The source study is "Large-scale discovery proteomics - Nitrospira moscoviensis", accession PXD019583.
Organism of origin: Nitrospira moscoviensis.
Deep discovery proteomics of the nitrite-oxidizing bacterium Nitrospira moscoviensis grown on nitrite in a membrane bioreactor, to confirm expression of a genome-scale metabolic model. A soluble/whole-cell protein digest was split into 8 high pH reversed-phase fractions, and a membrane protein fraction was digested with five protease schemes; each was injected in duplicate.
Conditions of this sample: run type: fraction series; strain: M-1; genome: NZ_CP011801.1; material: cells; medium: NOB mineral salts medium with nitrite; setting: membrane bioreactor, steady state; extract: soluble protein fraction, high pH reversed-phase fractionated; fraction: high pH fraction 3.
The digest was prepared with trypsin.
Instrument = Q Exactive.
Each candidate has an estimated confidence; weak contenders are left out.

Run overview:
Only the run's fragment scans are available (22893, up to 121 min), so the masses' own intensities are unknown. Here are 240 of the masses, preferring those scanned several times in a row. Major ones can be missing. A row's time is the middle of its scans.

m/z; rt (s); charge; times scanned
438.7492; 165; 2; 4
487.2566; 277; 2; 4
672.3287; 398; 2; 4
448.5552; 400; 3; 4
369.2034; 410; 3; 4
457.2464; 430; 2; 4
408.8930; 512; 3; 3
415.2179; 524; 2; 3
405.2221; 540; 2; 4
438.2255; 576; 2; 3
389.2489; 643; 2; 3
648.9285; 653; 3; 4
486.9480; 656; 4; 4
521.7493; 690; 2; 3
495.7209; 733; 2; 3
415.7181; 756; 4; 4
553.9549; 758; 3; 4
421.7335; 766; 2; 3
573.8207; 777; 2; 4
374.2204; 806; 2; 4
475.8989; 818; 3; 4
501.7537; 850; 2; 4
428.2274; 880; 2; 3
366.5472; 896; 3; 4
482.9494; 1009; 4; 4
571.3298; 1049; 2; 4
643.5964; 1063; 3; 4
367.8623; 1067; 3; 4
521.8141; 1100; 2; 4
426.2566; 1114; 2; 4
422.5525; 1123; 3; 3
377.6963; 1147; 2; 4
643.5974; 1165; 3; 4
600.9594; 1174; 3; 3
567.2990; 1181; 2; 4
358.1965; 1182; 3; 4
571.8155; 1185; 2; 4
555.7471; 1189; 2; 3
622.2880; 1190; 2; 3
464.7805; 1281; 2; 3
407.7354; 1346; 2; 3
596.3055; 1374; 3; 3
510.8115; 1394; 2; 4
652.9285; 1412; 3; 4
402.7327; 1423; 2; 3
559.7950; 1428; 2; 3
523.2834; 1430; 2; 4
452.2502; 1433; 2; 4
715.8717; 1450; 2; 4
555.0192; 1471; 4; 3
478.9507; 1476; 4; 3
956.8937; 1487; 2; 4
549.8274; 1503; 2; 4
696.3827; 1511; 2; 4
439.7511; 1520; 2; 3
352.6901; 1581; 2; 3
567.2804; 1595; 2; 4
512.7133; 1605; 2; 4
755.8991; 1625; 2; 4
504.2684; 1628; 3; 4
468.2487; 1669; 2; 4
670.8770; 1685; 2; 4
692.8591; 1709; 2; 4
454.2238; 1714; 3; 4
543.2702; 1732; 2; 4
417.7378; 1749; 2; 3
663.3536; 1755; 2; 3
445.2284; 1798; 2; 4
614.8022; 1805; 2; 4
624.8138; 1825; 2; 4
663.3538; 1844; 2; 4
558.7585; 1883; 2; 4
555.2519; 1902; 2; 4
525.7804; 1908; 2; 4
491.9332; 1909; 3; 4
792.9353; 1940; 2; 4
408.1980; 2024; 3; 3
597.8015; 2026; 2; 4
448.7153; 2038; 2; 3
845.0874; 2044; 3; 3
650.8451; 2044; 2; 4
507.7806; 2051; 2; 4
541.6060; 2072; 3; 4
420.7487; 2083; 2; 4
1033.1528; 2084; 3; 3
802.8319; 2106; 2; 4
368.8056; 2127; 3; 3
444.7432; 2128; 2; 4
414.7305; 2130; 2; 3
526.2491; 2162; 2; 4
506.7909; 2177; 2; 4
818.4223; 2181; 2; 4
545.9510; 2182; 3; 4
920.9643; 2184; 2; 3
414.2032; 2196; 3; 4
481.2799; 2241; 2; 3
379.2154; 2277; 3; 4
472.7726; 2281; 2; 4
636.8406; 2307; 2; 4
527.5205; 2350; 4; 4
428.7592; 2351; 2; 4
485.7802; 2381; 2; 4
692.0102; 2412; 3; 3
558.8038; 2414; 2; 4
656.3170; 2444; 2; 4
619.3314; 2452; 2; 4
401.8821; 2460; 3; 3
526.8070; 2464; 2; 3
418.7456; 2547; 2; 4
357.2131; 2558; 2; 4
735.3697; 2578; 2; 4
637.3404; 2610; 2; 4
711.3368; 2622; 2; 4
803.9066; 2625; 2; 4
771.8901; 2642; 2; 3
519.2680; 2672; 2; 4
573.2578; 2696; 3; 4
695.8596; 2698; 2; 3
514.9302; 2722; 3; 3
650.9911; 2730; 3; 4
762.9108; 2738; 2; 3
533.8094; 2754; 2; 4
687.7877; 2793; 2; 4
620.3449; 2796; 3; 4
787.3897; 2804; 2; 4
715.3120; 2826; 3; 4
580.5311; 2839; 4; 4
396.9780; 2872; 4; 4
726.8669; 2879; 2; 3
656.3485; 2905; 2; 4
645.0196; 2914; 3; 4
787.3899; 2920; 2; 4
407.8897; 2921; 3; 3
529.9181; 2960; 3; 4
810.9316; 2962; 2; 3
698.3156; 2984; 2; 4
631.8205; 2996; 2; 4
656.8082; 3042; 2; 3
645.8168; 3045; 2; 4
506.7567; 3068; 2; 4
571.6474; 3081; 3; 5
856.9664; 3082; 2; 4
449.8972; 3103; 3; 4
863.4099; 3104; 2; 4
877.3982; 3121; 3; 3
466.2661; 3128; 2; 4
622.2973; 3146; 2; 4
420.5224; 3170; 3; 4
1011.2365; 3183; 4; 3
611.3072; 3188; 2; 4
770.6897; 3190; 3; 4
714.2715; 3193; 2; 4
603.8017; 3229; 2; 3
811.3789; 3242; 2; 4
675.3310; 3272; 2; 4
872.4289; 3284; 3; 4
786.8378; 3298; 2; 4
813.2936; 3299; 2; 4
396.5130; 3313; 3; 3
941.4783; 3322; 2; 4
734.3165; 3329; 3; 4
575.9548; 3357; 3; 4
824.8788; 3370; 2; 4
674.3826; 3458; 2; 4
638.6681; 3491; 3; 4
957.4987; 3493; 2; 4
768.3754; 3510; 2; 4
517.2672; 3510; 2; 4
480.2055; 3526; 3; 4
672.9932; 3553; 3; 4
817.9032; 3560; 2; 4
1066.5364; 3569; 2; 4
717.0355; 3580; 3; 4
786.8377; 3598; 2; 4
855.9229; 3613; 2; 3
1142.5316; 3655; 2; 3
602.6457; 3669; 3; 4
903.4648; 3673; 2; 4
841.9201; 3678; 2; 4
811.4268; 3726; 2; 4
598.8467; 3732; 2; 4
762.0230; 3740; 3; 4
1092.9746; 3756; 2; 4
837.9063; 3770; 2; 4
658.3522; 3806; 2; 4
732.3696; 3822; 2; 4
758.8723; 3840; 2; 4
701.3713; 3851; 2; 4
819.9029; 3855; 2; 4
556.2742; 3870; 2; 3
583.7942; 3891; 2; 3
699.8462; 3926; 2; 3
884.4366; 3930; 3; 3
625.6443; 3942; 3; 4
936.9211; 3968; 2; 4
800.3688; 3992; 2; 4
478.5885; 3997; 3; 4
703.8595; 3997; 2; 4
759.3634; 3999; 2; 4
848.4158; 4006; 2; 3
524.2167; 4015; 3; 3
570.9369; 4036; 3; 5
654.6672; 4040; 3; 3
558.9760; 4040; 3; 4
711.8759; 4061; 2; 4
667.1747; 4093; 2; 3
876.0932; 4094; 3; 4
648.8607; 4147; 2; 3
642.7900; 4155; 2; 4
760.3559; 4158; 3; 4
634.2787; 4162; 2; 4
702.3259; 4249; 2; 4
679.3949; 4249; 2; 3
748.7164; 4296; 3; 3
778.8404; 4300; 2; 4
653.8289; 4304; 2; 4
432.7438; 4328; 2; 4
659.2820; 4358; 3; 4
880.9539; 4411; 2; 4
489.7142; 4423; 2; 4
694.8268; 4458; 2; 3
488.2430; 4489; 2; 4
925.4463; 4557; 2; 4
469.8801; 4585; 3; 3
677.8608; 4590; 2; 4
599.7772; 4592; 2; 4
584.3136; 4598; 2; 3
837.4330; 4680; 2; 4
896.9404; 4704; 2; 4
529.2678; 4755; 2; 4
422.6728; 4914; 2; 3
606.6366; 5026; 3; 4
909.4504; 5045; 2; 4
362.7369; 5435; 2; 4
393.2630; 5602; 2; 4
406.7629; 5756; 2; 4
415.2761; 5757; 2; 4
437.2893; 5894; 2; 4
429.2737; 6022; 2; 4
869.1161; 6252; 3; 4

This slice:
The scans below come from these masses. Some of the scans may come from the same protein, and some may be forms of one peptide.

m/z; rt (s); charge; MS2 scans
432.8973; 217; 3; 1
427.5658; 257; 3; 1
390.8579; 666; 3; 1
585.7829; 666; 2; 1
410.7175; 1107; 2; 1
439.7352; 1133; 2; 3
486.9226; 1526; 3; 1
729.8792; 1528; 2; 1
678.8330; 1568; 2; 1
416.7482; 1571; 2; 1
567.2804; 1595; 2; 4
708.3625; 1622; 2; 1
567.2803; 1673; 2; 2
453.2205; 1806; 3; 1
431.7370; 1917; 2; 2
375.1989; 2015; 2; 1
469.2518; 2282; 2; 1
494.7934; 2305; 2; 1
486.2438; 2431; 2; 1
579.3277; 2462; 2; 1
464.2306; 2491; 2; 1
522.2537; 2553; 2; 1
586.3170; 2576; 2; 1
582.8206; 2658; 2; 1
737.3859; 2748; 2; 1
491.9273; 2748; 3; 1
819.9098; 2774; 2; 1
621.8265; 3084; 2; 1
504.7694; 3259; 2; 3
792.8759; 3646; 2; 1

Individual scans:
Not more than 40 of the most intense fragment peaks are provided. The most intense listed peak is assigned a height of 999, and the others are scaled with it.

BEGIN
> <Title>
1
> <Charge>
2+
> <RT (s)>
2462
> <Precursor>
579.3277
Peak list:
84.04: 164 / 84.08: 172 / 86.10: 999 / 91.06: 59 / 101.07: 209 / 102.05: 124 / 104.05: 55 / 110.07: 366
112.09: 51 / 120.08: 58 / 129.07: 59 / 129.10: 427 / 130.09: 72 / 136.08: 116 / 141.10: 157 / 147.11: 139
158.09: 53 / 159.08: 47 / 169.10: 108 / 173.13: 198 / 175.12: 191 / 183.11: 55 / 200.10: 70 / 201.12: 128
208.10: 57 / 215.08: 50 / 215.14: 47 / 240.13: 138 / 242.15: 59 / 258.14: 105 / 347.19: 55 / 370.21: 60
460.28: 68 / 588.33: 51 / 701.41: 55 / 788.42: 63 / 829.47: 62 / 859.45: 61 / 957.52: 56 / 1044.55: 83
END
Proposed sequence: ISGAGALQIAEK
Probability correct: 0.99
From: tRNA modification GTPase MnmE (trmE, A0A0K2G715)
What each peak is: 86.10 = Imm-L/I; 129.10 = y1-H2O; 101.07 = Imm-Q; 173.13 = a2; 84.08 = Imm-K-NH3; 84.04 = Imm-E-H2O; 147.11 = y1; 240.13 = b3-H2O; 201.12 = b2; 102.05 = Imm-E; 258.14 = b3; 1044.55 = y11; 130.09 = y1-NH3; 200.10 = internal AGA; 460.28 = y4; 829.47 = y8; 370.21 = internal GALQ; 129.07 = internal GA; 242.15 = internal LQ; 957.52 = y10; 701.41 = y6; 347.19 = y3; 183.11 = b2-H2O; 588.33 = y5

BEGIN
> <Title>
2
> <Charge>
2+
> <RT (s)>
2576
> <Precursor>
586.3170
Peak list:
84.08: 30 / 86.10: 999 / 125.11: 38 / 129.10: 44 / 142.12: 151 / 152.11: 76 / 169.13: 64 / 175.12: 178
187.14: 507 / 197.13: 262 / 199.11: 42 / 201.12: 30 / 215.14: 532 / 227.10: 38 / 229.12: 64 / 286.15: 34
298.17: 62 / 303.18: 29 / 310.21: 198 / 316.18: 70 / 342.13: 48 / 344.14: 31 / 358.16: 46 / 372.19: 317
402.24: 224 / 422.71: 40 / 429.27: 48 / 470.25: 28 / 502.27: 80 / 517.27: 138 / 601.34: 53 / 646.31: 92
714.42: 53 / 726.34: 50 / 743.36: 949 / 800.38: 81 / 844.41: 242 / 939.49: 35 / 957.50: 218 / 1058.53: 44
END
Proposed sequence: LTLTPEDVQR
Probability correct: 0.99
From: Putative 2,5-diketo-D-gluconic acid reductase (NITMOv2_2022, A0A0K2GC65)
What each peak is: 86.10 = Imm-L/I; 743.36 = y6; 215.14 = b2; 187.14 = a2; 372.19 = y6²⁺; 197.13 = b2-H2O; 844.41 = y7; 402.24 = y3; 957.50 = y8; 310.21 = b3-H2O; 175.12 = y1; 517.27 = y4; 646.31 = y5; 316.18 = internal TLT; 298.17 = internal TLT-H2O; 726.34 = y6-NH3; 429.27 = b4; 342.13 = internal PED; 1058.53 = y9; 199.11 = internal TP; 422.71 = y7²⁺; 227.10 = internal PE; 939.49 = y8-H2O; 286.15 = y2-NH3; 344.14 = internal EDV; 303.18 = y2; 470.25 = y8-H2O²⁺
Likely also present: IDEVLVGGGGVR/2 at m/z 585.83, with 229.12 = b2; 358.16 = b3; 502.27 = y6; 601.34 = y7; 714.42 = y8

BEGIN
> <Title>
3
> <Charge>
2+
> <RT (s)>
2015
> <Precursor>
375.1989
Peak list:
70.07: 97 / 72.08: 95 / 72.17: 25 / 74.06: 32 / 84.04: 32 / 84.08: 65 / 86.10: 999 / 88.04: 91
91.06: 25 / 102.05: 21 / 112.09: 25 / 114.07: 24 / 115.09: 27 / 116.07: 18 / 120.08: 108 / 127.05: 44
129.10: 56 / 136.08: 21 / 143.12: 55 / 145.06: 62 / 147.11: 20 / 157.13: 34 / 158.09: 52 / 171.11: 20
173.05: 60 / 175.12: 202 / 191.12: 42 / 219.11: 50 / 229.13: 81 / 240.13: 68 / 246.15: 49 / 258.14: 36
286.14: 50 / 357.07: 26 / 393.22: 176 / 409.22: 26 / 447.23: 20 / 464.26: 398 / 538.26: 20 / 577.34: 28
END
Proposed sequence: DGLAFAR
Probability correct: 0.99
From: Pyruvate carboxylase, subunit A (pycA, A0A0K2GAB2)
What each peak is: 86.10 = Imm-L/I; 464.26 = y4; 175.12 = y1; 393.22 = y3; 120.08 = Imm-F; 88.04 = a1; 229.13 = y2-NH3; 145.06 = a2; 173.05 = b2; 143.12 = internal GL-CO; 158.09 = y1-NH3; 286.14 = b3; 219.11 = internal AF; 246.15 = y2; 191.12 = internal AF-CO; 258.14 = a3; 577.34 = y5; 112.09 = Imm-R-NH3; 447.23 = y4-NH3; 171.11 = internal GL

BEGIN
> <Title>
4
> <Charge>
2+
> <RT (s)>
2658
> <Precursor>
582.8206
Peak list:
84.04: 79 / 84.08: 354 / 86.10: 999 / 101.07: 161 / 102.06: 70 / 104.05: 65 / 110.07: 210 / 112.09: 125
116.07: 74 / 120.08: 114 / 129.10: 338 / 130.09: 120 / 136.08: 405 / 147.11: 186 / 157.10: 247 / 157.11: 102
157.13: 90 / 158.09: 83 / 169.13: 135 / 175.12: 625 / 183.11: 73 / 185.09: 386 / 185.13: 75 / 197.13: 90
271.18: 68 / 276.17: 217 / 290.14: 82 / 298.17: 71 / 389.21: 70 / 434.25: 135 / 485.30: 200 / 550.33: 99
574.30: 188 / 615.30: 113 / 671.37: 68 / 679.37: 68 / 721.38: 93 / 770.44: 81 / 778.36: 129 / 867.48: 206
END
Proposed sequence: RSLEEYVLR
Probability correct: 0.90
From: Pyruvate carboxylase, subunit A (pycA, A0A0K2GAB2)
What each peak is: 86.10 = Imm-L/I; 175.12 = y1; 136.08 = Imm-Y; 574.30 = precursor-NH3²⁺; 112.09 = Imm-R-NH3; 615.30 = b5; 157.11 = y1-H2O; 550.33 = y4; 158.09 = y1-NH3; 84.04 = Imm-E-H2O; 102.06 = Imm-E; 679.37 = y5; 271.18 = y2-NH3

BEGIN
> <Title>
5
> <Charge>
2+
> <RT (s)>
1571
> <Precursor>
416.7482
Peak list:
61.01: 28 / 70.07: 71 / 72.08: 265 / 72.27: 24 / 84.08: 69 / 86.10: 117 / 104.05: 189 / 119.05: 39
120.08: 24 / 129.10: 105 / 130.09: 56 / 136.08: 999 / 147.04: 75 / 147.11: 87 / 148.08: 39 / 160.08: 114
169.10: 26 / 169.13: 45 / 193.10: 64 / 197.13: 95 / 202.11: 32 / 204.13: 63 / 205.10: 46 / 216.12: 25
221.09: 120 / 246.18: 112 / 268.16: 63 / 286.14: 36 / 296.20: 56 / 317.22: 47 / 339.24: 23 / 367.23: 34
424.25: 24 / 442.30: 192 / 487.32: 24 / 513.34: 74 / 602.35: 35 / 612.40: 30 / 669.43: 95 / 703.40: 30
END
Proposed sequence: YGVAPVVK
Probability correct: 0.99
From: Putative Proteasome, alpha subunit (NITMOv2_0804, A0A0K2G8P9)
What each peak is: 136.08 = Imm-Y; 72.08 = Imm-V; 442.30 = y4; 221.09 = b2; 246.18 = y2; 129.10 = y1-H2O; 197.13 = internal PV; 669.43 = y7; 147.11 = y1; 513.34 = y5; 70.07 = Imm-P; 84.08 = Imm-K-NH3; 193.10 = a2; 268.16 = internal VAP; 296.20 = internal PVV; 130.09 = y1-NH3; 169.13 = internal PV-CO; 367.23 = internal VAPV; 612.40 = y6; 169.10 = internal AP

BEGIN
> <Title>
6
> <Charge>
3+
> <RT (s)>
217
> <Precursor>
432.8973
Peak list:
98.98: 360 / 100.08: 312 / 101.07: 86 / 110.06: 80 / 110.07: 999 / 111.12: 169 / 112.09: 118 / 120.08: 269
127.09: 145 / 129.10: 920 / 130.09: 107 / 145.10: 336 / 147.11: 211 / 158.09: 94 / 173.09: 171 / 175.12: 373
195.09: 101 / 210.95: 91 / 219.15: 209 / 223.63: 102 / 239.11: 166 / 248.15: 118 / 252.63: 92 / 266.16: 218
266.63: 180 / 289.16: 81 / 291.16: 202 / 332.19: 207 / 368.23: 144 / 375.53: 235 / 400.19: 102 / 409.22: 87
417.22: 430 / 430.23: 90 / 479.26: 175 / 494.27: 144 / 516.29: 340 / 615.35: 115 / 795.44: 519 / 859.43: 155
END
Proposed sequence: ATHKPM[+15.9949]VVQNR
Probability correct: 0.99
From: Putative 2,5-diketo-D-gluconic acid reductase (NITMOv2_2022, A0A0K2GC65)
What each peak is: 110.07 = Imm-H; 795.44 = y7-CH4SO; 417.22 = y3; 175.12 = y1; 516.29 = y4; 145.10 = a2; 375.53 = y9³⁺; 173.09 = b2; 859.43 = y7; 494.27 = y8²⁺; 112.09 = Imm-R-NH3; 615.35 = y5; 400.19 = y3-NH3; 158.09 = y1-NH3; 430.23 = y7²⁺; 409.22 = y10³⁺; 101.07 = Imm-Q; 289.16 = y2

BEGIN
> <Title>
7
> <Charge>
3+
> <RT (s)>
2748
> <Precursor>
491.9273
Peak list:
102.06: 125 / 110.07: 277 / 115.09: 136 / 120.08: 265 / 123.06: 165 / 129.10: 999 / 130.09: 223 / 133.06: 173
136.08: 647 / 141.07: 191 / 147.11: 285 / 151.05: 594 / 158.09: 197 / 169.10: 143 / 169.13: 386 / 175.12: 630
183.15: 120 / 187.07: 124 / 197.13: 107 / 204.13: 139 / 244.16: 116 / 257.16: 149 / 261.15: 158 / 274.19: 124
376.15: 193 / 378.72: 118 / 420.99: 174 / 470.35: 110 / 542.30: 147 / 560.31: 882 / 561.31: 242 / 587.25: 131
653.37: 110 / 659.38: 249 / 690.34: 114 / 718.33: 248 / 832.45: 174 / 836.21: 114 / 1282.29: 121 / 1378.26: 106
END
Proposed sequence: LPYDGTAPVGTQVR
Probability correct: 0.90
From: Putative 2,5-diketo-D-gluconic acid reductase (NITMOv2_2022, A0A0K2GC65)
What each peak is: 560.31 = y5; 136.08 = Imm-Y; 175.12 = y1; 659.38 = y6; 718.33 = b7; 158.09 = y1-NH3; 376.15 = internal PYD; 257.16 = y2-NH3; 542.30 = y5-H2O; 274.19 = y2; 183.15 = a2; 378.72 = y7²⁺; 690.34 = a7

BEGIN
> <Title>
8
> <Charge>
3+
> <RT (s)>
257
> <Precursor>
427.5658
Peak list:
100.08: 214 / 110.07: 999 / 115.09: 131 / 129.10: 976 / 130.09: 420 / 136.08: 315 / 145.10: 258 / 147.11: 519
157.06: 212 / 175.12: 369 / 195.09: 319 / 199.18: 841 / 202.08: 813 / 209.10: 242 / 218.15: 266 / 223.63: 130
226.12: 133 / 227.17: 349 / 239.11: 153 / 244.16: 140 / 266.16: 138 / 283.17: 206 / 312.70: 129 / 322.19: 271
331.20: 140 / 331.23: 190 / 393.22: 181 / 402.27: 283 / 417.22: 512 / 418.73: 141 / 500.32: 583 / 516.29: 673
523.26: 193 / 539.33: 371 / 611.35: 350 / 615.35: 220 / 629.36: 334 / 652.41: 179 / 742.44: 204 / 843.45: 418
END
Compared with scan 6, the neutral mass is about 15.99 Da lighter. Recurring here: scan 6's y1, y3, y4 and y5. Moved by the same mass: scan 6's y7 to 843.45.
Proposed sequence: ATHKPMVVQNR
Probability correct: 0.99
From: Putative 2,5-diketo-D-gluconic acid reductase (NITMOv2_2022, A0A0K2GC65)
What each peak is: 110.07 = Imm-H; 516.29 = y4; 417.22 = y3; 843.45 = y7; 175.12 = y1; 145.10 = a2; 615.35 = y5

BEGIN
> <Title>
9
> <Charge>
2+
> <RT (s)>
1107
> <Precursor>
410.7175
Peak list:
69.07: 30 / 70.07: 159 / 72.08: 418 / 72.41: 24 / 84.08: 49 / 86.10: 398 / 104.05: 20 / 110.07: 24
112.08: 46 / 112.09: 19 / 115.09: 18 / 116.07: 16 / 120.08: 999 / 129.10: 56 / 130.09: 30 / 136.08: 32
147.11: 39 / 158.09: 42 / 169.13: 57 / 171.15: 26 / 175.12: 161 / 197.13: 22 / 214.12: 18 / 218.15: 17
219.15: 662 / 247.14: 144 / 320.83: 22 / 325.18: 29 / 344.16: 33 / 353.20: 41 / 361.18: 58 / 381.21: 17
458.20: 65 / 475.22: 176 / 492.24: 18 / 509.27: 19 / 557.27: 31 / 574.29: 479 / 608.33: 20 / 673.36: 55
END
Proposed sequence: FVVNGER
Probability correct: 0.99
From: CBM20 domain-containing protein (NITMOv2_3879, A0A0K2GH50)
What each peak is: 120.08 = Imm-F; 219.15 = a2; 574.29 = y5; 72.08 = Imm-V; 475.22 = y4; 175.12 = y1; 247.14 = b2; 458.20 = y4-NH3; 361.18 = y3; 673.36 = y6; 158.09 = y1-NH3; 344.16 = y3-NH3; 557.27 = y5-NH3; 112.09 = Imm-R-NH3; 214.12 = internal VN

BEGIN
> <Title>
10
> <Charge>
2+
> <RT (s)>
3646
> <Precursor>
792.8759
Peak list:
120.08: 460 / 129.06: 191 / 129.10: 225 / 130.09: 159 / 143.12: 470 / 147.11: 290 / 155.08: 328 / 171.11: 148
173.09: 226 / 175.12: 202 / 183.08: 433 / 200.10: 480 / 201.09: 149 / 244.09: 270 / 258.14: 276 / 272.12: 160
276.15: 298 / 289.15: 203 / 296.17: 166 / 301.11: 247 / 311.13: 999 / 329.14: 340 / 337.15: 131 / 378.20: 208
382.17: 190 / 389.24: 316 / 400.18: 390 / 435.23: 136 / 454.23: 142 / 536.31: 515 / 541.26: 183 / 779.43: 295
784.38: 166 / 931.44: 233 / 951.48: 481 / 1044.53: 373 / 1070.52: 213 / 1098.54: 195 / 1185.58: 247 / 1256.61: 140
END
Proposed sequence: EAQASFGDGSVFIEK
Probability correct: 0.99
From: Pyruvate carboxylase, subunit A (pycA, A0A0K2GAB2)
What each peak is: 311.13 = b3-H2O; 536.31 = y4; 951.48 = y9; 200.10 = internal AQ; 120.08 = Imm-F; 183.08 = b2-H2O; 400.18 = b4; 329.14 = b3; 389.24 = y3; 276.15 = y2; 779.43 = y7; 147.11 = y1; 258.14 = y2-H2O; 1185.58 = y11; 173.09 = a2; 129.10 = y1-H2O; 1098.54 = y10; 382.17 = b4-H2O; 541.26 = y10-NH3²⁺; 130.09 = y1-NH3; 201.09 = b2; 1256.61 = y12

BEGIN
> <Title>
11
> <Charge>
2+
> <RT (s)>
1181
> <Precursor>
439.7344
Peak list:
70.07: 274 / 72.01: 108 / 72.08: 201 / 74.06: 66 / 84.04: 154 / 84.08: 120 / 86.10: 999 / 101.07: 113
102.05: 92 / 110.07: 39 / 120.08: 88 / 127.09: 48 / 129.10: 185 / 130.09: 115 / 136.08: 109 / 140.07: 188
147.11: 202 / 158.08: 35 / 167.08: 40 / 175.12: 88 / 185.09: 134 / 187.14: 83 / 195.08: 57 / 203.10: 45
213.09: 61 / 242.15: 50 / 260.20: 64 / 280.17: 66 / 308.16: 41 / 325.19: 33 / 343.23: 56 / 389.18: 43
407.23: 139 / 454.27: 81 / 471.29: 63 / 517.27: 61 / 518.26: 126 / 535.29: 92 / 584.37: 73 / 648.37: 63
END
Proposed sequence: ETLQM[+15.9949]IK
Probability correct: 0.60
Close rivals: ETLQM[+15.9949]LK, 0.40
From: Transcription termination/antitermination protein NusG (nusG, A0A0K2G9J3)
What each peak is for the first candidate: 86.10 = Imm-L/I; 147.11 = y1; 129.10 = y1-H2O; 84.04 = Imm-E-H2O; 407.23 = y3; 518.26 = y4-NH3; 84.08 = Imm-K-NH3; 130.09 = y1-NH3; 101.07 = Imm-Q; 535.29 = y4; 102.05 = a1; 584.37 = y5-CH4SO; 74.06 = Imm-T; 260.20 = y2; 471.29 = y4-CH4SO; 648.37 = y5; 213.09 = b2-H2O; 343.23 = y3-CH4SO; 242.15 = internal LQ; 203.10 = a2; 389.18 = internal LQM[+15.9949]

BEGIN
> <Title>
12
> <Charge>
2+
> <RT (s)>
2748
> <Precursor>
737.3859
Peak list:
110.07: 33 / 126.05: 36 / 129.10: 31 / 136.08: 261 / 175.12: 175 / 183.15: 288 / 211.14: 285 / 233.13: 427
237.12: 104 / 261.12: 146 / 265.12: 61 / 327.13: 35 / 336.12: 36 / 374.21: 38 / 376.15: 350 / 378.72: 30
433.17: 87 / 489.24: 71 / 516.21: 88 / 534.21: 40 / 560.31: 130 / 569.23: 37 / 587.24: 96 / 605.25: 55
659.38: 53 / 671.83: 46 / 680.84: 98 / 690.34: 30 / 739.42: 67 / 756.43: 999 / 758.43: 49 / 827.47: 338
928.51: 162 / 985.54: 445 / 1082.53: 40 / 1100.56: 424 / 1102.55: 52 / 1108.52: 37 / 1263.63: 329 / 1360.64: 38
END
Same neutral mass as scan 7, in a different charge state and at about the same time. Recurring here: that scan's y1, y5, y6 and y7²⁺.
Proposed sequence: LPYDGTAPVGTQVR
Probability correct: 0.99
From: Putative 2,5-diketo-D-gluconic acid reductase (NITMOv2_2022, A0A0K2GC65)
What each peak is: 756.43 = y7; 985.54 = y10; 233.13 = internal PY-CO; 1100.56 = y11; 376.15 = internal PYD; 827.47 = y8; 1263.63 = y12; 183.15 = a2; 211.14 = b2; 136.08 = Imm-Y; 175.12 = y1; 928.51 = y9; 261.12 = internal PY; 560.31 = y5; 680.84 = y13²⁺; 433.17 = internal PYDG; 489.24 = b4; 605.25 = internal PYDGTA; 659.38 = y6; 671.83 = y13-H2O²⁺; 534.21 = internal PYDGT; 374.21 = b3; 336.12 = internal YDG; 378.72 = y7²⁺

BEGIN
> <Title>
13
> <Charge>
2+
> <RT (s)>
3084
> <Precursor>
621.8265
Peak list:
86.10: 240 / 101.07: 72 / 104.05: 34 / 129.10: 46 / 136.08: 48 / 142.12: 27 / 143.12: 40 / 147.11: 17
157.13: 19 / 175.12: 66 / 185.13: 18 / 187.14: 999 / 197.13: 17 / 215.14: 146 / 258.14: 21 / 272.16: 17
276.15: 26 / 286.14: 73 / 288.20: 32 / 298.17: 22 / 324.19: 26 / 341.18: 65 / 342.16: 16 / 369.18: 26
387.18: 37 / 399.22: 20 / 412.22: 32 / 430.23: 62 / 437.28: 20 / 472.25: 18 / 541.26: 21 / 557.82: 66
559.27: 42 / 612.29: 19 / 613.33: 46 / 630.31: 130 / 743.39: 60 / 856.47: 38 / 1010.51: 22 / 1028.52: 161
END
Proposed sequence: IAPEC[+57.0215]VAVDLR
Probability correct: 0.55
Close rivals: something else, 0.45
From: tRNA modification GTPase MnmE (trmE, A0A0K2G715), if the peptide is right
What each peak is: 86.10 = Imm-L/I; 175.12 = y1; 288.20 = y2; 157.13 = a2; 185.13 = b2

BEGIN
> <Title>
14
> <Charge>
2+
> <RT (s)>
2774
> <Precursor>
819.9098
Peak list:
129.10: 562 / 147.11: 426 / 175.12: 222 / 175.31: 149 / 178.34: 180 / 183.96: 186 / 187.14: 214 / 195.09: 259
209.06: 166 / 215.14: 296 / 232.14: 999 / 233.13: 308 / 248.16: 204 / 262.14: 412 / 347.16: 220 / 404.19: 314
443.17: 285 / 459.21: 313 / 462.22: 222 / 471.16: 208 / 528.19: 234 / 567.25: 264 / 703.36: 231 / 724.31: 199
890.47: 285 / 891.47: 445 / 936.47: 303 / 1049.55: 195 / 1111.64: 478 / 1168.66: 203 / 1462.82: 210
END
Proposed sequence: MSDHGPVVLLQAEDK
Probability correct: 0.99
From: BFN domain-containing protein (NITMOv2_3708, A0A0K2GGL2)
What each peak is: 129.10 = y1-H2O; 1111.64 = y10; 147.11 = y1; 262.14 = y2; 936.47 = b9; 528.19 = b5; 703.36 = y6; 462.22 = y4; 471.16 = b4; 1168.66 = y11; 724.31 = b7; 1049.55 = b10

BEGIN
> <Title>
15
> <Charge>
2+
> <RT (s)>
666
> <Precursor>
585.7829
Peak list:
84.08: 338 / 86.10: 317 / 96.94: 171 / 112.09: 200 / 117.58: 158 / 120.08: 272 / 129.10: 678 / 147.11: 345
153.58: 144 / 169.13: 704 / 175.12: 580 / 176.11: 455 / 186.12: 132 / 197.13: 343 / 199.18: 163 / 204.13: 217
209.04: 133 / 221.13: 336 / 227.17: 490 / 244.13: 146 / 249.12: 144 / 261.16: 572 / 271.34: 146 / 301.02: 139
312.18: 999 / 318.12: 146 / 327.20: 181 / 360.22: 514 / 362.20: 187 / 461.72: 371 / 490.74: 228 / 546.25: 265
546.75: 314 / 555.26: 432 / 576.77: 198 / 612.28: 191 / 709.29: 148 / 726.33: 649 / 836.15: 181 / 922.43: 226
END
Proposed sequence: FTPVNGQDHR
Probability correct: 0.99
From: Putative 2,5-diketo-D-gluconic acid reductase (NITMOv2_2022, A0A0K2GC65)
What each peak is: 312.18 = y2; 726.33 = y6; 175.12 = y1; 555.26 = y4; 461.72 = y8²⁺; 221.13 = a2; 120.08 = Imm-F; 922.43 = y8; 112.09 = Imm-R-NH3; 576.77 = precursor-H2O²⁺; 612.28 = y5; 709.29 = y6-NH3; 249.12 = b2

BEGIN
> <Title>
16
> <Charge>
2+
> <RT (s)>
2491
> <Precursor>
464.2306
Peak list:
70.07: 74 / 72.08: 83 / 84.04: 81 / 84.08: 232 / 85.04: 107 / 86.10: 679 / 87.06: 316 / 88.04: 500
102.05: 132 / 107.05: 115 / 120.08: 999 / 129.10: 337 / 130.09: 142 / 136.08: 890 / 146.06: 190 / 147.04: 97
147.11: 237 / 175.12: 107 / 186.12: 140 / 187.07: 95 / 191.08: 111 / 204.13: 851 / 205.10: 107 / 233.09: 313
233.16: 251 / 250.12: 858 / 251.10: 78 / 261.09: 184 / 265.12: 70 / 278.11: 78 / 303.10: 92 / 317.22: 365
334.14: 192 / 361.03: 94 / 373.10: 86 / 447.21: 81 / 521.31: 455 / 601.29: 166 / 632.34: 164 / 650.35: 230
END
Proposed sequence: NYEGFLGK
Probability correct: 0.99
From: Protein translocase subunit SecY (secY, A0A0K2G9W1)
What each peak is: 120.08 = Imm-F; 136.08 = Imm-Y; 250.12 = a2; 204.13 = y2; 86.10 = Imm-L/I; 521.31 = y5; 317.22 = y3; 129.10 = y1-H2O; 87.06 = a1; 147.11 = y1; 84.08 = Imm-K-NH3; 650.35 = y6; 334.14 = internal EGF; 261.09 = b2-NH3; 632.34 = y6-H2O; 130.09 = y1-NH3; 186.12 = y2-H2O; 102.05 = Imm-E; 205.10 = internal GF; 187.07 = internal EG; 84.04 = Imm-E-H2O; 278.11 = b2

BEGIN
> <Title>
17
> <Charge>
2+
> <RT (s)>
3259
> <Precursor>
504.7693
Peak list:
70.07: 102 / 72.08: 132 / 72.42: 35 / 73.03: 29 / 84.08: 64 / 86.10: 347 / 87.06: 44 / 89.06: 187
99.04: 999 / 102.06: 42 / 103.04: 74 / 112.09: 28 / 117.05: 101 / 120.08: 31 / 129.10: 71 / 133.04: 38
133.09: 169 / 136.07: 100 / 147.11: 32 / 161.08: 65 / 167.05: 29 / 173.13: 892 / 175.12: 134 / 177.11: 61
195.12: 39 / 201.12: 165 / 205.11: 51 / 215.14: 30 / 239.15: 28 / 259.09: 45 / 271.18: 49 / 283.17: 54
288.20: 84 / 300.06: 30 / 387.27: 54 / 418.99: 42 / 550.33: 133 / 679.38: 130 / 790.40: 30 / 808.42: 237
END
Compared with scan 4, this peptide measures about 156.10 Da lighter. Shared peaks include scan 4's y1, y4 and y5.
Proposed sequence: SLEEYVLR
Probability correct: 0.99
From: Pyruvate carboxylase, subunit A (pycA, A0A0K2GAB2)
What each peak is: 173.13 = a2; 86.10 = Imm-L/I; 808.42 = y6; 201.12 = b2; 175.12 = y1; 550.33 = y4; 72.08 = Imm-V; 679.38 = y5; 136.07 = Imm-Y; 288.20 = y2; 387.27 = y3; 271.18 = y2-NH3; 259.09 = internal EE; 102.06 = Imm-E; 790.40 = y6-H2O; 112.09 = Imm-R-NH3

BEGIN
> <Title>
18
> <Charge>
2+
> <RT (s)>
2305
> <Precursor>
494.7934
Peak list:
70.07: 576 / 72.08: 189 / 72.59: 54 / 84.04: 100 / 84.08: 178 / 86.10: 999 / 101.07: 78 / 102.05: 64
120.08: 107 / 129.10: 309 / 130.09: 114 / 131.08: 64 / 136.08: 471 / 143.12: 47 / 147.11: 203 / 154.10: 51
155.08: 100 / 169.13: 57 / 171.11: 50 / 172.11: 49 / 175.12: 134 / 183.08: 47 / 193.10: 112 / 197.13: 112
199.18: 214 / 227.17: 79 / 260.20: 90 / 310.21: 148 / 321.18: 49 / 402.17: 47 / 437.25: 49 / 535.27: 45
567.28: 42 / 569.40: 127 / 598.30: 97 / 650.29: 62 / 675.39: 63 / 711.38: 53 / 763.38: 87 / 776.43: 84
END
Proposed sequence: QAGYPVIIK
Probability correct: 0.90
From: Pyruvate carboxylase, subunit A (pycA, A0A0K2GAB2)
What each peak is: 86.10 = Imm-L/I; 70.07 = Imm-P; 136.08 = Imm-Y; 129.10 = y1-H2O; 199.18 = internal II-CO; 147.11 = y1; 72.08 = Imm-V; 84.08 = Imm-K-NH3; 310.21 = internal PVI; 569.40 = y5; 130.09 = y1-NH3; 197.13 = internal PV; 84.04 = Imm-Q-NH3; 598.30 = b6-H2O; 260.20 = y2; 227.17 = internal II; 101.07 = a1; 169.13 = internal PV-CO; 711.38 = b7-H2O; 172.11 = a2; 402.17 = b4-H2O; 183.08 = b2-NH3

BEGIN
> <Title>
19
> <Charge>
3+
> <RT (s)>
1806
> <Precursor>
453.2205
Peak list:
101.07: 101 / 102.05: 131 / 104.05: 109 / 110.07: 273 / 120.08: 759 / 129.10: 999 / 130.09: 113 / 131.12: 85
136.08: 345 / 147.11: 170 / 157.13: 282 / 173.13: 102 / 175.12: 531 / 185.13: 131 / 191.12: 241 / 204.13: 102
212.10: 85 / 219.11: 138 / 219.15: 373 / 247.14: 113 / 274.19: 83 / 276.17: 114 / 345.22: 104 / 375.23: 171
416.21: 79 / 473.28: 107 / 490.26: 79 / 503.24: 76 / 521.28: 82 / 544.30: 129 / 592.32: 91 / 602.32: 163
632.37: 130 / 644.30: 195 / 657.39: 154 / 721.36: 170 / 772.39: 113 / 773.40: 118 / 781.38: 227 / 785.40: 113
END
Proposed sequence: VPNEHGSFN[+0.9840]SLR
Probability correct: 0.55
Close rivals: something else, 0.45
From: CBM20 domain-containing protein (NITMOv2_3879, A0A0K2GH50), if the peptide is right
What each peak is: 120.08 = Imm-F; 175.12 = y1; 110.07 = Imm-H; 781.38 = y7; 375.23 = y3; 102.05 = Imm-E; 490.26 = y4

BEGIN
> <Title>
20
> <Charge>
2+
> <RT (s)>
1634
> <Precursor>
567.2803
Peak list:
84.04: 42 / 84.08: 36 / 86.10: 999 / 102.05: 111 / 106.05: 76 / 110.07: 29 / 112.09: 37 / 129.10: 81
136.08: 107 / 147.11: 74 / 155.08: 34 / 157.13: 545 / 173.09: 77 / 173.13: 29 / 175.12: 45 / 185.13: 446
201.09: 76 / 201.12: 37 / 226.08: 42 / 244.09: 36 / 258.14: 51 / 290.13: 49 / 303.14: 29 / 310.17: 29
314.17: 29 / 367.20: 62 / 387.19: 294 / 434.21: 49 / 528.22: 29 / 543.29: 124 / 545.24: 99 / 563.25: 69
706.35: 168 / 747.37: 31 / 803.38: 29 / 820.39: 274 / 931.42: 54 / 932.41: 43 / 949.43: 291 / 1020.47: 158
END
Proposed sequence: LAENYRPPSS
Probability correct: 0.99
From: Putative Fe(2+)-trafficking protein YggX (NITMOv2_1765, A0A0K2GB59)
What each peak is: 86.10 = Imm-L/I; 157.13 = a2; 185.13 = b2; 387.19 = y4; 949.43 = y8; 820.39 = y7; 706.35 = y6; 1020.47 = y9; 543.29 = y5; 102.05 = Imm-E; 136.08 = Imm-Y; 173.09 = internal AE-CO; 106.05 = y1; 201.09 = internal AE; 563.25 = internal ENYR; 931.42 = y8-H2O; 434.21 = internal NYR; 290.13 = y3; 932.41 = y8-NH3; 84.04 = Imm-E-H2O; 226.08 = internal EN-H2O; 112.09 = Imm-R-NH3; 244.09 = internal EN; 747.37 = b6; 314.17 = b3

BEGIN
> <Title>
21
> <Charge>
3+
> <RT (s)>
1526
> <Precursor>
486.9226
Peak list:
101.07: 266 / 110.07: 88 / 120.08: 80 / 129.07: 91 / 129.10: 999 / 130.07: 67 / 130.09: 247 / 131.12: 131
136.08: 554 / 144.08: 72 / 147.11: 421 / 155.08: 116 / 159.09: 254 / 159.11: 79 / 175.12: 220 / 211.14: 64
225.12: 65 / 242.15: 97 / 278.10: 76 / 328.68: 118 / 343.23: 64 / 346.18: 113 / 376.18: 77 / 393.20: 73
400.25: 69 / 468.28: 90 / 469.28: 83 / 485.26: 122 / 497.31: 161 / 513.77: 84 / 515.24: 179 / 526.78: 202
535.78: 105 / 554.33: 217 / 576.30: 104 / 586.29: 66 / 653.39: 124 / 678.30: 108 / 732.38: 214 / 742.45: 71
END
Proposed sequence: KADEAYQVGPGPVK
Probability correct: 0.99
From: Pyruvate carboxylase, subunit A (pycA, A0A0K2GAB2)
What each peak is: 129.10 = y1-H2O; 136.08 = Imm-Y; 147.11 = y1; 101.07 = Imm-Q; 130.09 = y1-NH3; 554.33 = y6; 515.24 = b5; 497.31 = y5; 653.39 = y7; 678.30 = b6; 400.25 = y4; 343.23 = y3

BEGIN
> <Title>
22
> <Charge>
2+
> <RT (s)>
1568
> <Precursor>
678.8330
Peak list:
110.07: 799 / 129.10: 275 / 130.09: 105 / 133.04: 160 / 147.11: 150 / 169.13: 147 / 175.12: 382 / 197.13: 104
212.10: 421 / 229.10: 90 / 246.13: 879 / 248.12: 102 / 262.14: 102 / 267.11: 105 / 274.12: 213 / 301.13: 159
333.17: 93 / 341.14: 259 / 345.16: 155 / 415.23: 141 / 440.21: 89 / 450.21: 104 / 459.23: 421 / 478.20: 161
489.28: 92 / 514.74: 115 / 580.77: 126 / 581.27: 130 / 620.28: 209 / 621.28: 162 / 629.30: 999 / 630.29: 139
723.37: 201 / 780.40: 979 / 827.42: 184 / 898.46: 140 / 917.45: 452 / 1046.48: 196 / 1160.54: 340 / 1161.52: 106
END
Proposed sequence: VPNEHGSFNSLR
Probability correct: 0.99
From: CBM20 domain-containing protein (NITMOv2_3879, A0A0K2GH50)
What each peak is: 629.30 = y11²⁺; 780.40 = y7; 110.07 = Imm-H; 917.45 = y8; 459.23 = y8²⁺; 212.10 = internal PN; 175.12 = y1; 1160.54 = y10; 341.14 = internal PNE; 723.37 = y6; 478.20 = internal PNEH; 169.13 = a2; 581.27 = y10²⁺+i; 580.77 = y10²⁺; 514.74 = y9-H2O²⁺; 267.11 = internal EH; 197.13 = b2; 489.28 = y4; 440.21 = b4

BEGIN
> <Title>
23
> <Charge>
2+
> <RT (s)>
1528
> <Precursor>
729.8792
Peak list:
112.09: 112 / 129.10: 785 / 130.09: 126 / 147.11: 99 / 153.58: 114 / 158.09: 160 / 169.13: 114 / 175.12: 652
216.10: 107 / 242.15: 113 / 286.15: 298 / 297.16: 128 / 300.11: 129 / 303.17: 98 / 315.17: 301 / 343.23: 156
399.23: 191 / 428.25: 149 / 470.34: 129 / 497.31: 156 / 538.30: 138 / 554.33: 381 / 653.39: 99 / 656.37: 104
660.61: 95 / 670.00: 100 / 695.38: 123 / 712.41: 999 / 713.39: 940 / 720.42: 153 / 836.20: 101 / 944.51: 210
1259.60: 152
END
The same neutral mass as scan 21, in a different charge state and at about the same time. Shared peaks include scan 21's y1, y3, y5, y6 and y7.
Proposed sequence: KADEAYQVGPGPVK
Probability correct: 0.99
From: Pyruvate carboxylase, subunit A (pycA, A0A0K2GAB2)
What each peak is: 129.10 = y1-H2O; 554.33 = y6; 315.17 = b3; 944.51 = y9; 343.23 = y3; 497.31 = y5; 1259.60 = y12; 297.16 = b3-H2O; 130.09 = y1-NH3; 653.39 = y7; 147.11 = y1

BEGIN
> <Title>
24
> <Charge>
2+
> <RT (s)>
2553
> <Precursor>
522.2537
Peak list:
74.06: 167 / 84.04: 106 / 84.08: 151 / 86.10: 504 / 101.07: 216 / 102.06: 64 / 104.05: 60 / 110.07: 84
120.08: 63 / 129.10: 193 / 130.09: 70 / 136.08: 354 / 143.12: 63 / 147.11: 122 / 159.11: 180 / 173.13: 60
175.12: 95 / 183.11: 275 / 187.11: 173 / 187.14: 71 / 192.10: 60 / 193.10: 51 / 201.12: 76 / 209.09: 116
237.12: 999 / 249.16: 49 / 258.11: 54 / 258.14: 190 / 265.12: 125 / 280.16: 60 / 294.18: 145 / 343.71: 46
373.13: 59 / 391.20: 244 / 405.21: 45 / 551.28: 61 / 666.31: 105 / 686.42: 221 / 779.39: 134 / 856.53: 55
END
Proposed sequence: TYLDEQFK
Probability correct: 0.99
From: Putative Proteasome, alpha subunit (NITMOv2_0804, A0A0K2G8P9)
What each peak is: 237.12 = a2; 86.10 = Imm-L/I; 136.08 = Imm-Y; 101.07 = Imm-Q; 129.10 = y1-H2O; 74.06 = a1; 84.08 = Imm-K-NH3; 294.18 = y2; 779.39 = y6; 265.12 = b2; 147.11 = y1; 84.04 = Imm-E-H2O; 666.31 = y5; 130.09 = y1-NH3; 102.06 = Imm-E; 120.08 = Imm-F; 551.28 = y4; 373.13 = internal DEQ; 258.11 = internal EQ; 405.21 = y3-NH3

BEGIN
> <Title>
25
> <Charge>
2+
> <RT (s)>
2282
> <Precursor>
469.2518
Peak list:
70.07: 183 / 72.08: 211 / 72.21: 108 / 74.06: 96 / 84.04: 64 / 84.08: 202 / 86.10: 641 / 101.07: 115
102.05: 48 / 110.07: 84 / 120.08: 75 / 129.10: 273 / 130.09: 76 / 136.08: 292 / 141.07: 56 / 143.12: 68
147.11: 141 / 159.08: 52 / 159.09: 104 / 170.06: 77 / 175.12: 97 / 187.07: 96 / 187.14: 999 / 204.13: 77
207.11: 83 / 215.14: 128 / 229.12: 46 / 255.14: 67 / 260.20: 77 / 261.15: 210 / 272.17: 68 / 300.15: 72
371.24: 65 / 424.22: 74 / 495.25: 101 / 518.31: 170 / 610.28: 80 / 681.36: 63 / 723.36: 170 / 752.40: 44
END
Proposed sequence: TILDAYGGK
Probability correct: 0.99
From: BFN domain-containing protein (NITMOv2_3708, A0A0K2GGL2)
What each peak is: 187.14 = a2; 86.10 = Imm-L/I; 136.08 = Imm-Y; 129.10 = y1-H2O; 261.15 = y3; 84.08 = Imm-K-NH3; 723.36 = y7; 147.11 = y1; 215.14 = b2; 495.25 = y5; 74.06 = a1; 187.07 = internal DA; 610.28 = y6; 204.13 = y2; 130.09 = y1-NH3; 424.22 = y4; 300.15 = internal LDA; 159.08 = internal DA-CO; 229.12 = internal LD

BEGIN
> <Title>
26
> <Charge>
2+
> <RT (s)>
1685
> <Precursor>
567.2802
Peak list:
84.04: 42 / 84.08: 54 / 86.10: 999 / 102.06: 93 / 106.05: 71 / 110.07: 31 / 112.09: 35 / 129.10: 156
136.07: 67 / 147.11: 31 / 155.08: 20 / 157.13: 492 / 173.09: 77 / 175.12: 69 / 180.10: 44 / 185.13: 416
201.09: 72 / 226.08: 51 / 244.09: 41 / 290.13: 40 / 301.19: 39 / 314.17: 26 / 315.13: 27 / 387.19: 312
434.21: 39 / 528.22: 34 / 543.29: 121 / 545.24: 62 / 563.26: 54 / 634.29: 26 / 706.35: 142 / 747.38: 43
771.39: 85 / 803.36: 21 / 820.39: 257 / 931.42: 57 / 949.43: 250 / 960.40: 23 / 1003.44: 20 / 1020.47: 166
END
The same precursor as scan 20. Shared peaks include scan 20's y1, y3, y4, y5, y6, y7, y8 and y9.
Proposed sequence: LAENYRPPSS
Probability correct: 0.99
From: Putative Fe(2+)-trafficking protein YggX (NITMOv2_1765, A0A0K2GB59)
What each peak is: 86.10 = Imm-L/I; 157.13 = a2; 185.13 = b2; 387.19 = y4; 820.39 = y7; 949.43 = y8; 1020.47 = y9; 706.35 = y6; 543.29 = y5; 102.06 = Imm-E; 173.09 = internal AE-CO; 201.09 = internal AE; 106.05 = y1; 136.07 = Imm-Y; 931.42 = y8-H2O; 563.26 = internal ENYR; 226.08 = internal EN-H2O; 747.38 = b6; 84.04 = Imm-E-H2O; 244.09 = internal EN; 290.13 = y3; 434.21 = internal NYR; 112.09 = Imm-R-NH3; 315.13 = internal AEN; 314.17 = b3; 803.36 = y7-NH3; 1003.44 = y9-NH3

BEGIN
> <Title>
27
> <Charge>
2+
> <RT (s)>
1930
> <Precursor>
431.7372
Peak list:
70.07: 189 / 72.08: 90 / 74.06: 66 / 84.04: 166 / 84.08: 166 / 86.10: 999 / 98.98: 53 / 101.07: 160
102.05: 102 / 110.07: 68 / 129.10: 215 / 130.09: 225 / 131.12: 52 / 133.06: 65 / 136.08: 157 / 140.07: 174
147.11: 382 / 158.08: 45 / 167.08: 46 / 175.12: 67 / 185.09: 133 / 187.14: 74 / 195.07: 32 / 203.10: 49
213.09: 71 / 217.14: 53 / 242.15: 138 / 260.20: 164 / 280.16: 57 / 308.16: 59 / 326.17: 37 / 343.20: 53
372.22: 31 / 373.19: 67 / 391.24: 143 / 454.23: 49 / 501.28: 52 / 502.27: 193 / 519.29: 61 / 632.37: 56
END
Proposed sequence: ETLQMIK
Probability correct: 0.60
Close rivals: ETLQMLK, 0.40
From: Transcription termination/antitermination protein NusG (nusG, A0A0K2G9J3)
What each peak is for the first candidate: 86.10 = Imm-L/I; 147.11 = y1; 130.09 = y1-NH3; 129.10 = y1-H2O; 502.27 = y4-NH3; 84.08 = Imm-K-NH3; 84.04 = Imm-E-H2O; 260.20 = y2; 101.07 = Imm-Q; 391.24 = y3; 242.15 = internal LQ; 102.05 = a1; 213.09 = b2-H2O; 373.19 = internal LQM; 74.06 = Imm-T; 519.29 = y4; 632.37 = y5; 343.20 = internal TLQ; 501.28 = y4-H2O; 454.23 = b4-H2O; 203.10 = a2; 326.17 = b3-H2O

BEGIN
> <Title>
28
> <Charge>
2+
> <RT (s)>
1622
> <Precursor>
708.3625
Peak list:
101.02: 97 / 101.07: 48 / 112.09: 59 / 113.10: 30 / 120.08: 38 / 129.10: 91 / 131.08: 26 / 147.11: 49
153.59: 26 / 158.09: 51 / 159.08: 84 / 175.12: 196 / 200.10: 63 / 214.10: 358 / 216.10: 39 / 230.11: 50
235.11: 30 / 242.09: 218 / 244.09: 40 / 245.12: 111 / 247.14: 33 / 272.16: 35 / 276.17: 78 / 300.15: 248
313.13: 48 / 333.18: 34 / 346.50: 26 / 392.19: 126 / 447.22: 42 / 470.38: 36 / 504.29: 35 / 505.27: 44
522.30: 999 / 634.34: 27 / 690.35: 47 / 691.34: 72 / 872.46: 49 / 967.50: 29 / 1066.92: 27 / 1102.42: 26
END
Proposed sequence: none found

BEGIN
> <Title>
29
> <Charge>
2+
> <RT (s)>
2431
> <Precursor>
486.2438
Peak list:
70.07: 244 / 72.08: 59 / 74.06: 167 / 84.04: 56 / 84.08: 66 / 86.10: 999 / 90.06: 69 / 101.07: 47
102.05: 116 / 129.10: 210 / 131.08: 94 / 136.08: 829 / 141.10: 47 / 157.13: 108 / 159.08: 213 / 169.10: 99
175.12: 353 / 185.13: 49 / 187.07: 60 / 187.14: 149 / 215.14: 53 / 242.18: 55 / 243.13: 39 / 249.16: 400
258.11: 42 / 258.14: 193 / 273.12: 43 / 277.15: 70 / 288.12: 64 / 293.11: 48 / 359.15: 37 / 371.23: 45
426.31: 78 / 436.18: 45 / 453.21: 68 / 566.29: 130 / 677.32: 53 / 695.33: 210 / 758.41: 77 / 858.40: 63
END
Proposed sequence: LYEIYDR
Probability correct: 0.99
From: Putative Proteasome, alpha subunit (NITMOv2_0804, A0A0K2G8P9)
What each peak is: 86.10 = Imm-L/I; 136.08 = Imm-Y; 249.16 = a2; 175.12 = y1; 695.33 = y5; 566.29 = y4; 102.05 = Imm-E; 277.15 = b2; 453.21 = y3; 858.40 = y6; 84.04 = Imm-E-H2O; 215.14 = internal EI-CO; 677.32 = y5-H2O; 293.11 = internal YE; 436.18 = y3-NH3; 273.12 = y2-NH3; 243.13 = internal EI

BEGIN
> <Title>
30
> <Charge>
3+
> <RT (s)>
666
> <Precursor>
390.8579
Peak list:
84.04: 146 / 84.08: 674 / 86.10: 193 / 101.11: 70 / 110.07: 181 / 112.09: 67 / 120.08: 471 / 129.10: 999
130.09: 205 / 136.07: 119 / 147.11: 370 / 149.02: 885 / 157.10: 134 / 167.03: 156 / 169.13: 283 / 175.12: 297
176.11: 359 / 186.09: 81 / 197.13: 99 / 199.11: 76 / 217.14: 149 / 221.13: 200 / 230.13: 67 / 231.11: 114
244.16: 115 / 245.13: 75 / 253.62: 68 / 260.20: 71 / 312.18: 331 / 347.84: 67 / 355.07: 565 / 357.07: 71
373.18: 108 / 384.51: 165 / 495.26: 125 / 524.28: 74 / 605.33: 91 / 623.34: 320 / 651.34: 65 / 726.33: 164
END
Same neutral mass as scan 15, in a different charge state and at about the same time. The peaks in common include scan 15's y1, y2 and y6.
Proposed sequence: FTPVNGQDHR
Probability correct: 0.90
From: Putative 2,5-diketo-D-gluconic acid reductase (NITMOv2_2022, A0A0K2GC65)
What each peak is: 120.08 = Imm-F; 312.18 = y2; 175.12 = y1; 221.13 = a2; 110.07 = Imm-H; 726.33 = y6; 84.04 = Imm-Q-NH3; 231.11 = b2-H2O; 112.09 = Imm-R-NH3

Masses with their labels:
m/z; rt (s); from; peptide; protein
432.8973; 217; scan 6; ATHKPM[+15.9949]VVQNR; Putative 2,5-diketo-D-gluconic acid reductase (A0A0K2GC65)
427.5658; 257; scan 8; ATHKPMVVQNR; Putative 2,5-diketo-D-gluconic acid reductase (A0A0K2GC65)
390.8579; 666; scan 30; FTPVNGQDHR; Putative 2,5-diketo-D-gluconic acid reductase (A0A0K2GC65)
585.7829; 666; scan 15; FTPVNGQDHR; Putative 2,5-diketo-D-gluconic acid reductase (A0A0K2GC65)
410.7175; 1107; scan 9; FVVNGER; CBM20 domain-containing protein (A0A0K2GH50)
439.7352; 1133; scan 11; ETLQM[+15.9949]IK (I or L uncertain); nusG
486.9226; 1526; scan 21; KADEAYQVGPGPVK; pycA
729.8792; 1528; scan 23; KADEAYQVGPGPVK; pycA
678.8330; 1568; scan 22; VPNEHGSFNSLR; CBM20 domain-containing protein (A0A0K2GH50)
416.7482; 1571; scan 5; YGVAPVVK; Putative Proteasome, alpha subunit (A0A0K2G8P9)
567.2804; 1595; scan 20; LAENYRPPSS; Putative Fe(2+)-trafficking protein YggX (A0A0K2GB59)
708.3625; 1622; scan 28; unlabelled; -
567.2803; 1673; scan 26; LAENYRPPSS; Putative Fe(2+)-trafficking protein YggX (A0A0K2GB59)
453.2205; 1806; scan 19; VPNEHGSFN[+0.9840]SLR (uncertain); CBM20 domain-containing protein (A0A0K2GH50), if the peptide is right
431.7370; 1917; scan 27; ETLQMIK (I or L uncertain); nusG
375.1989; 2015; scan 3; DGLAFAR; pycA
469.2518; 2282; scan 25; TILDAYGGK; BFN domain-containing protein (A0A0K2GGL2)
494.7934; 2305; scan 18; QAGYPVIIK; pycA
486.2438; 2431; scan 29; LYEIYDR; Putative Proteasome, alpha subunit (A0A0K2G8P9)
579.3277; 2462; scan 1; ISGAGALQIAEK; trmE
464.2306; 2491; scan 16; NYEGFLGK; secY
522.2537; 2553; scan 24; TYLDEQFK; Putative Proteasome, alpha subunit (A0A0K2G8P9)
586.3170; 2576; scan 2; LTLTPEDVQR; Putative 2,5-diketo-D-gluconic acid reductase (A0A0K2GC65)
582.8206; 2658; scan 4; RSLEEYVLR; pycA
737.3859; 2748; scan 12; LPYDGTAPVGTQVR; Putative 2,5-diketo-D-gluconic acid reductase (A0A0K2GC65)
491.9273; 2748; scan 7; LPYDGTAPVGTQVR; Putative 2,5-diketo-D-gluconic acid reductase (A0A0K2GC65)
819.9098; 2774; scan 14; MSDHGPVVLLQAEDK; BFN domain-containing protein (A0A0K2GGL2)
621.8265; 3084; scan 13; IAPEC[+57.0215]VAVDLR (uncertain); trmE, if the peptide is right
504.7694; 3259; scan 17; SLEEYVLR; pycA
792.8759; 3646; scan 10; EAQASFGDGSVFIEK; pycA

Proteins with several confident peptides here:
- Scans 2, 6, 7, 8, 12, 15 and 30: 4 peptides of Putative 2,5-diketo-D-gluconic acid reductase (NITMOv2_2022, A0A0K2GC65). These scans cover residues 77-100, 169-179 and 264-273 of its 279 residues.
- Scans 3, 4, 10, 17, 18, 21 and 23: 6 peptides of Pyruvate carboxylase, subunit A (pycA, A0A0K2GAB2). These scans cover residues 69-82, 167-182, 211-225 and 429-437 of its 497 residues.
- Scans 5, 24 and 29: 3 peptides of Putative Proteasome, alpha subunit (NITMOv2_0804, A0A0K2G8P9). These scans cover residues 17-24, 50-56 and 99-106 of its 272 residues.
- Scans 9 and 22: 2 peptides of CBM20 domain-containing protein (NITMOv2_3879, A0A0K2GH50). These scans cover residues 67-73 and 84-95 of its 98 residues. Scan 19 may belong here too.
- Scans 14 and 25: 2 peptides of BFN domain-containing protein (NITMOv2_3708, A0A0K2GGL2). These scans cover residues 45-59 and 93-101 of its 169 residues.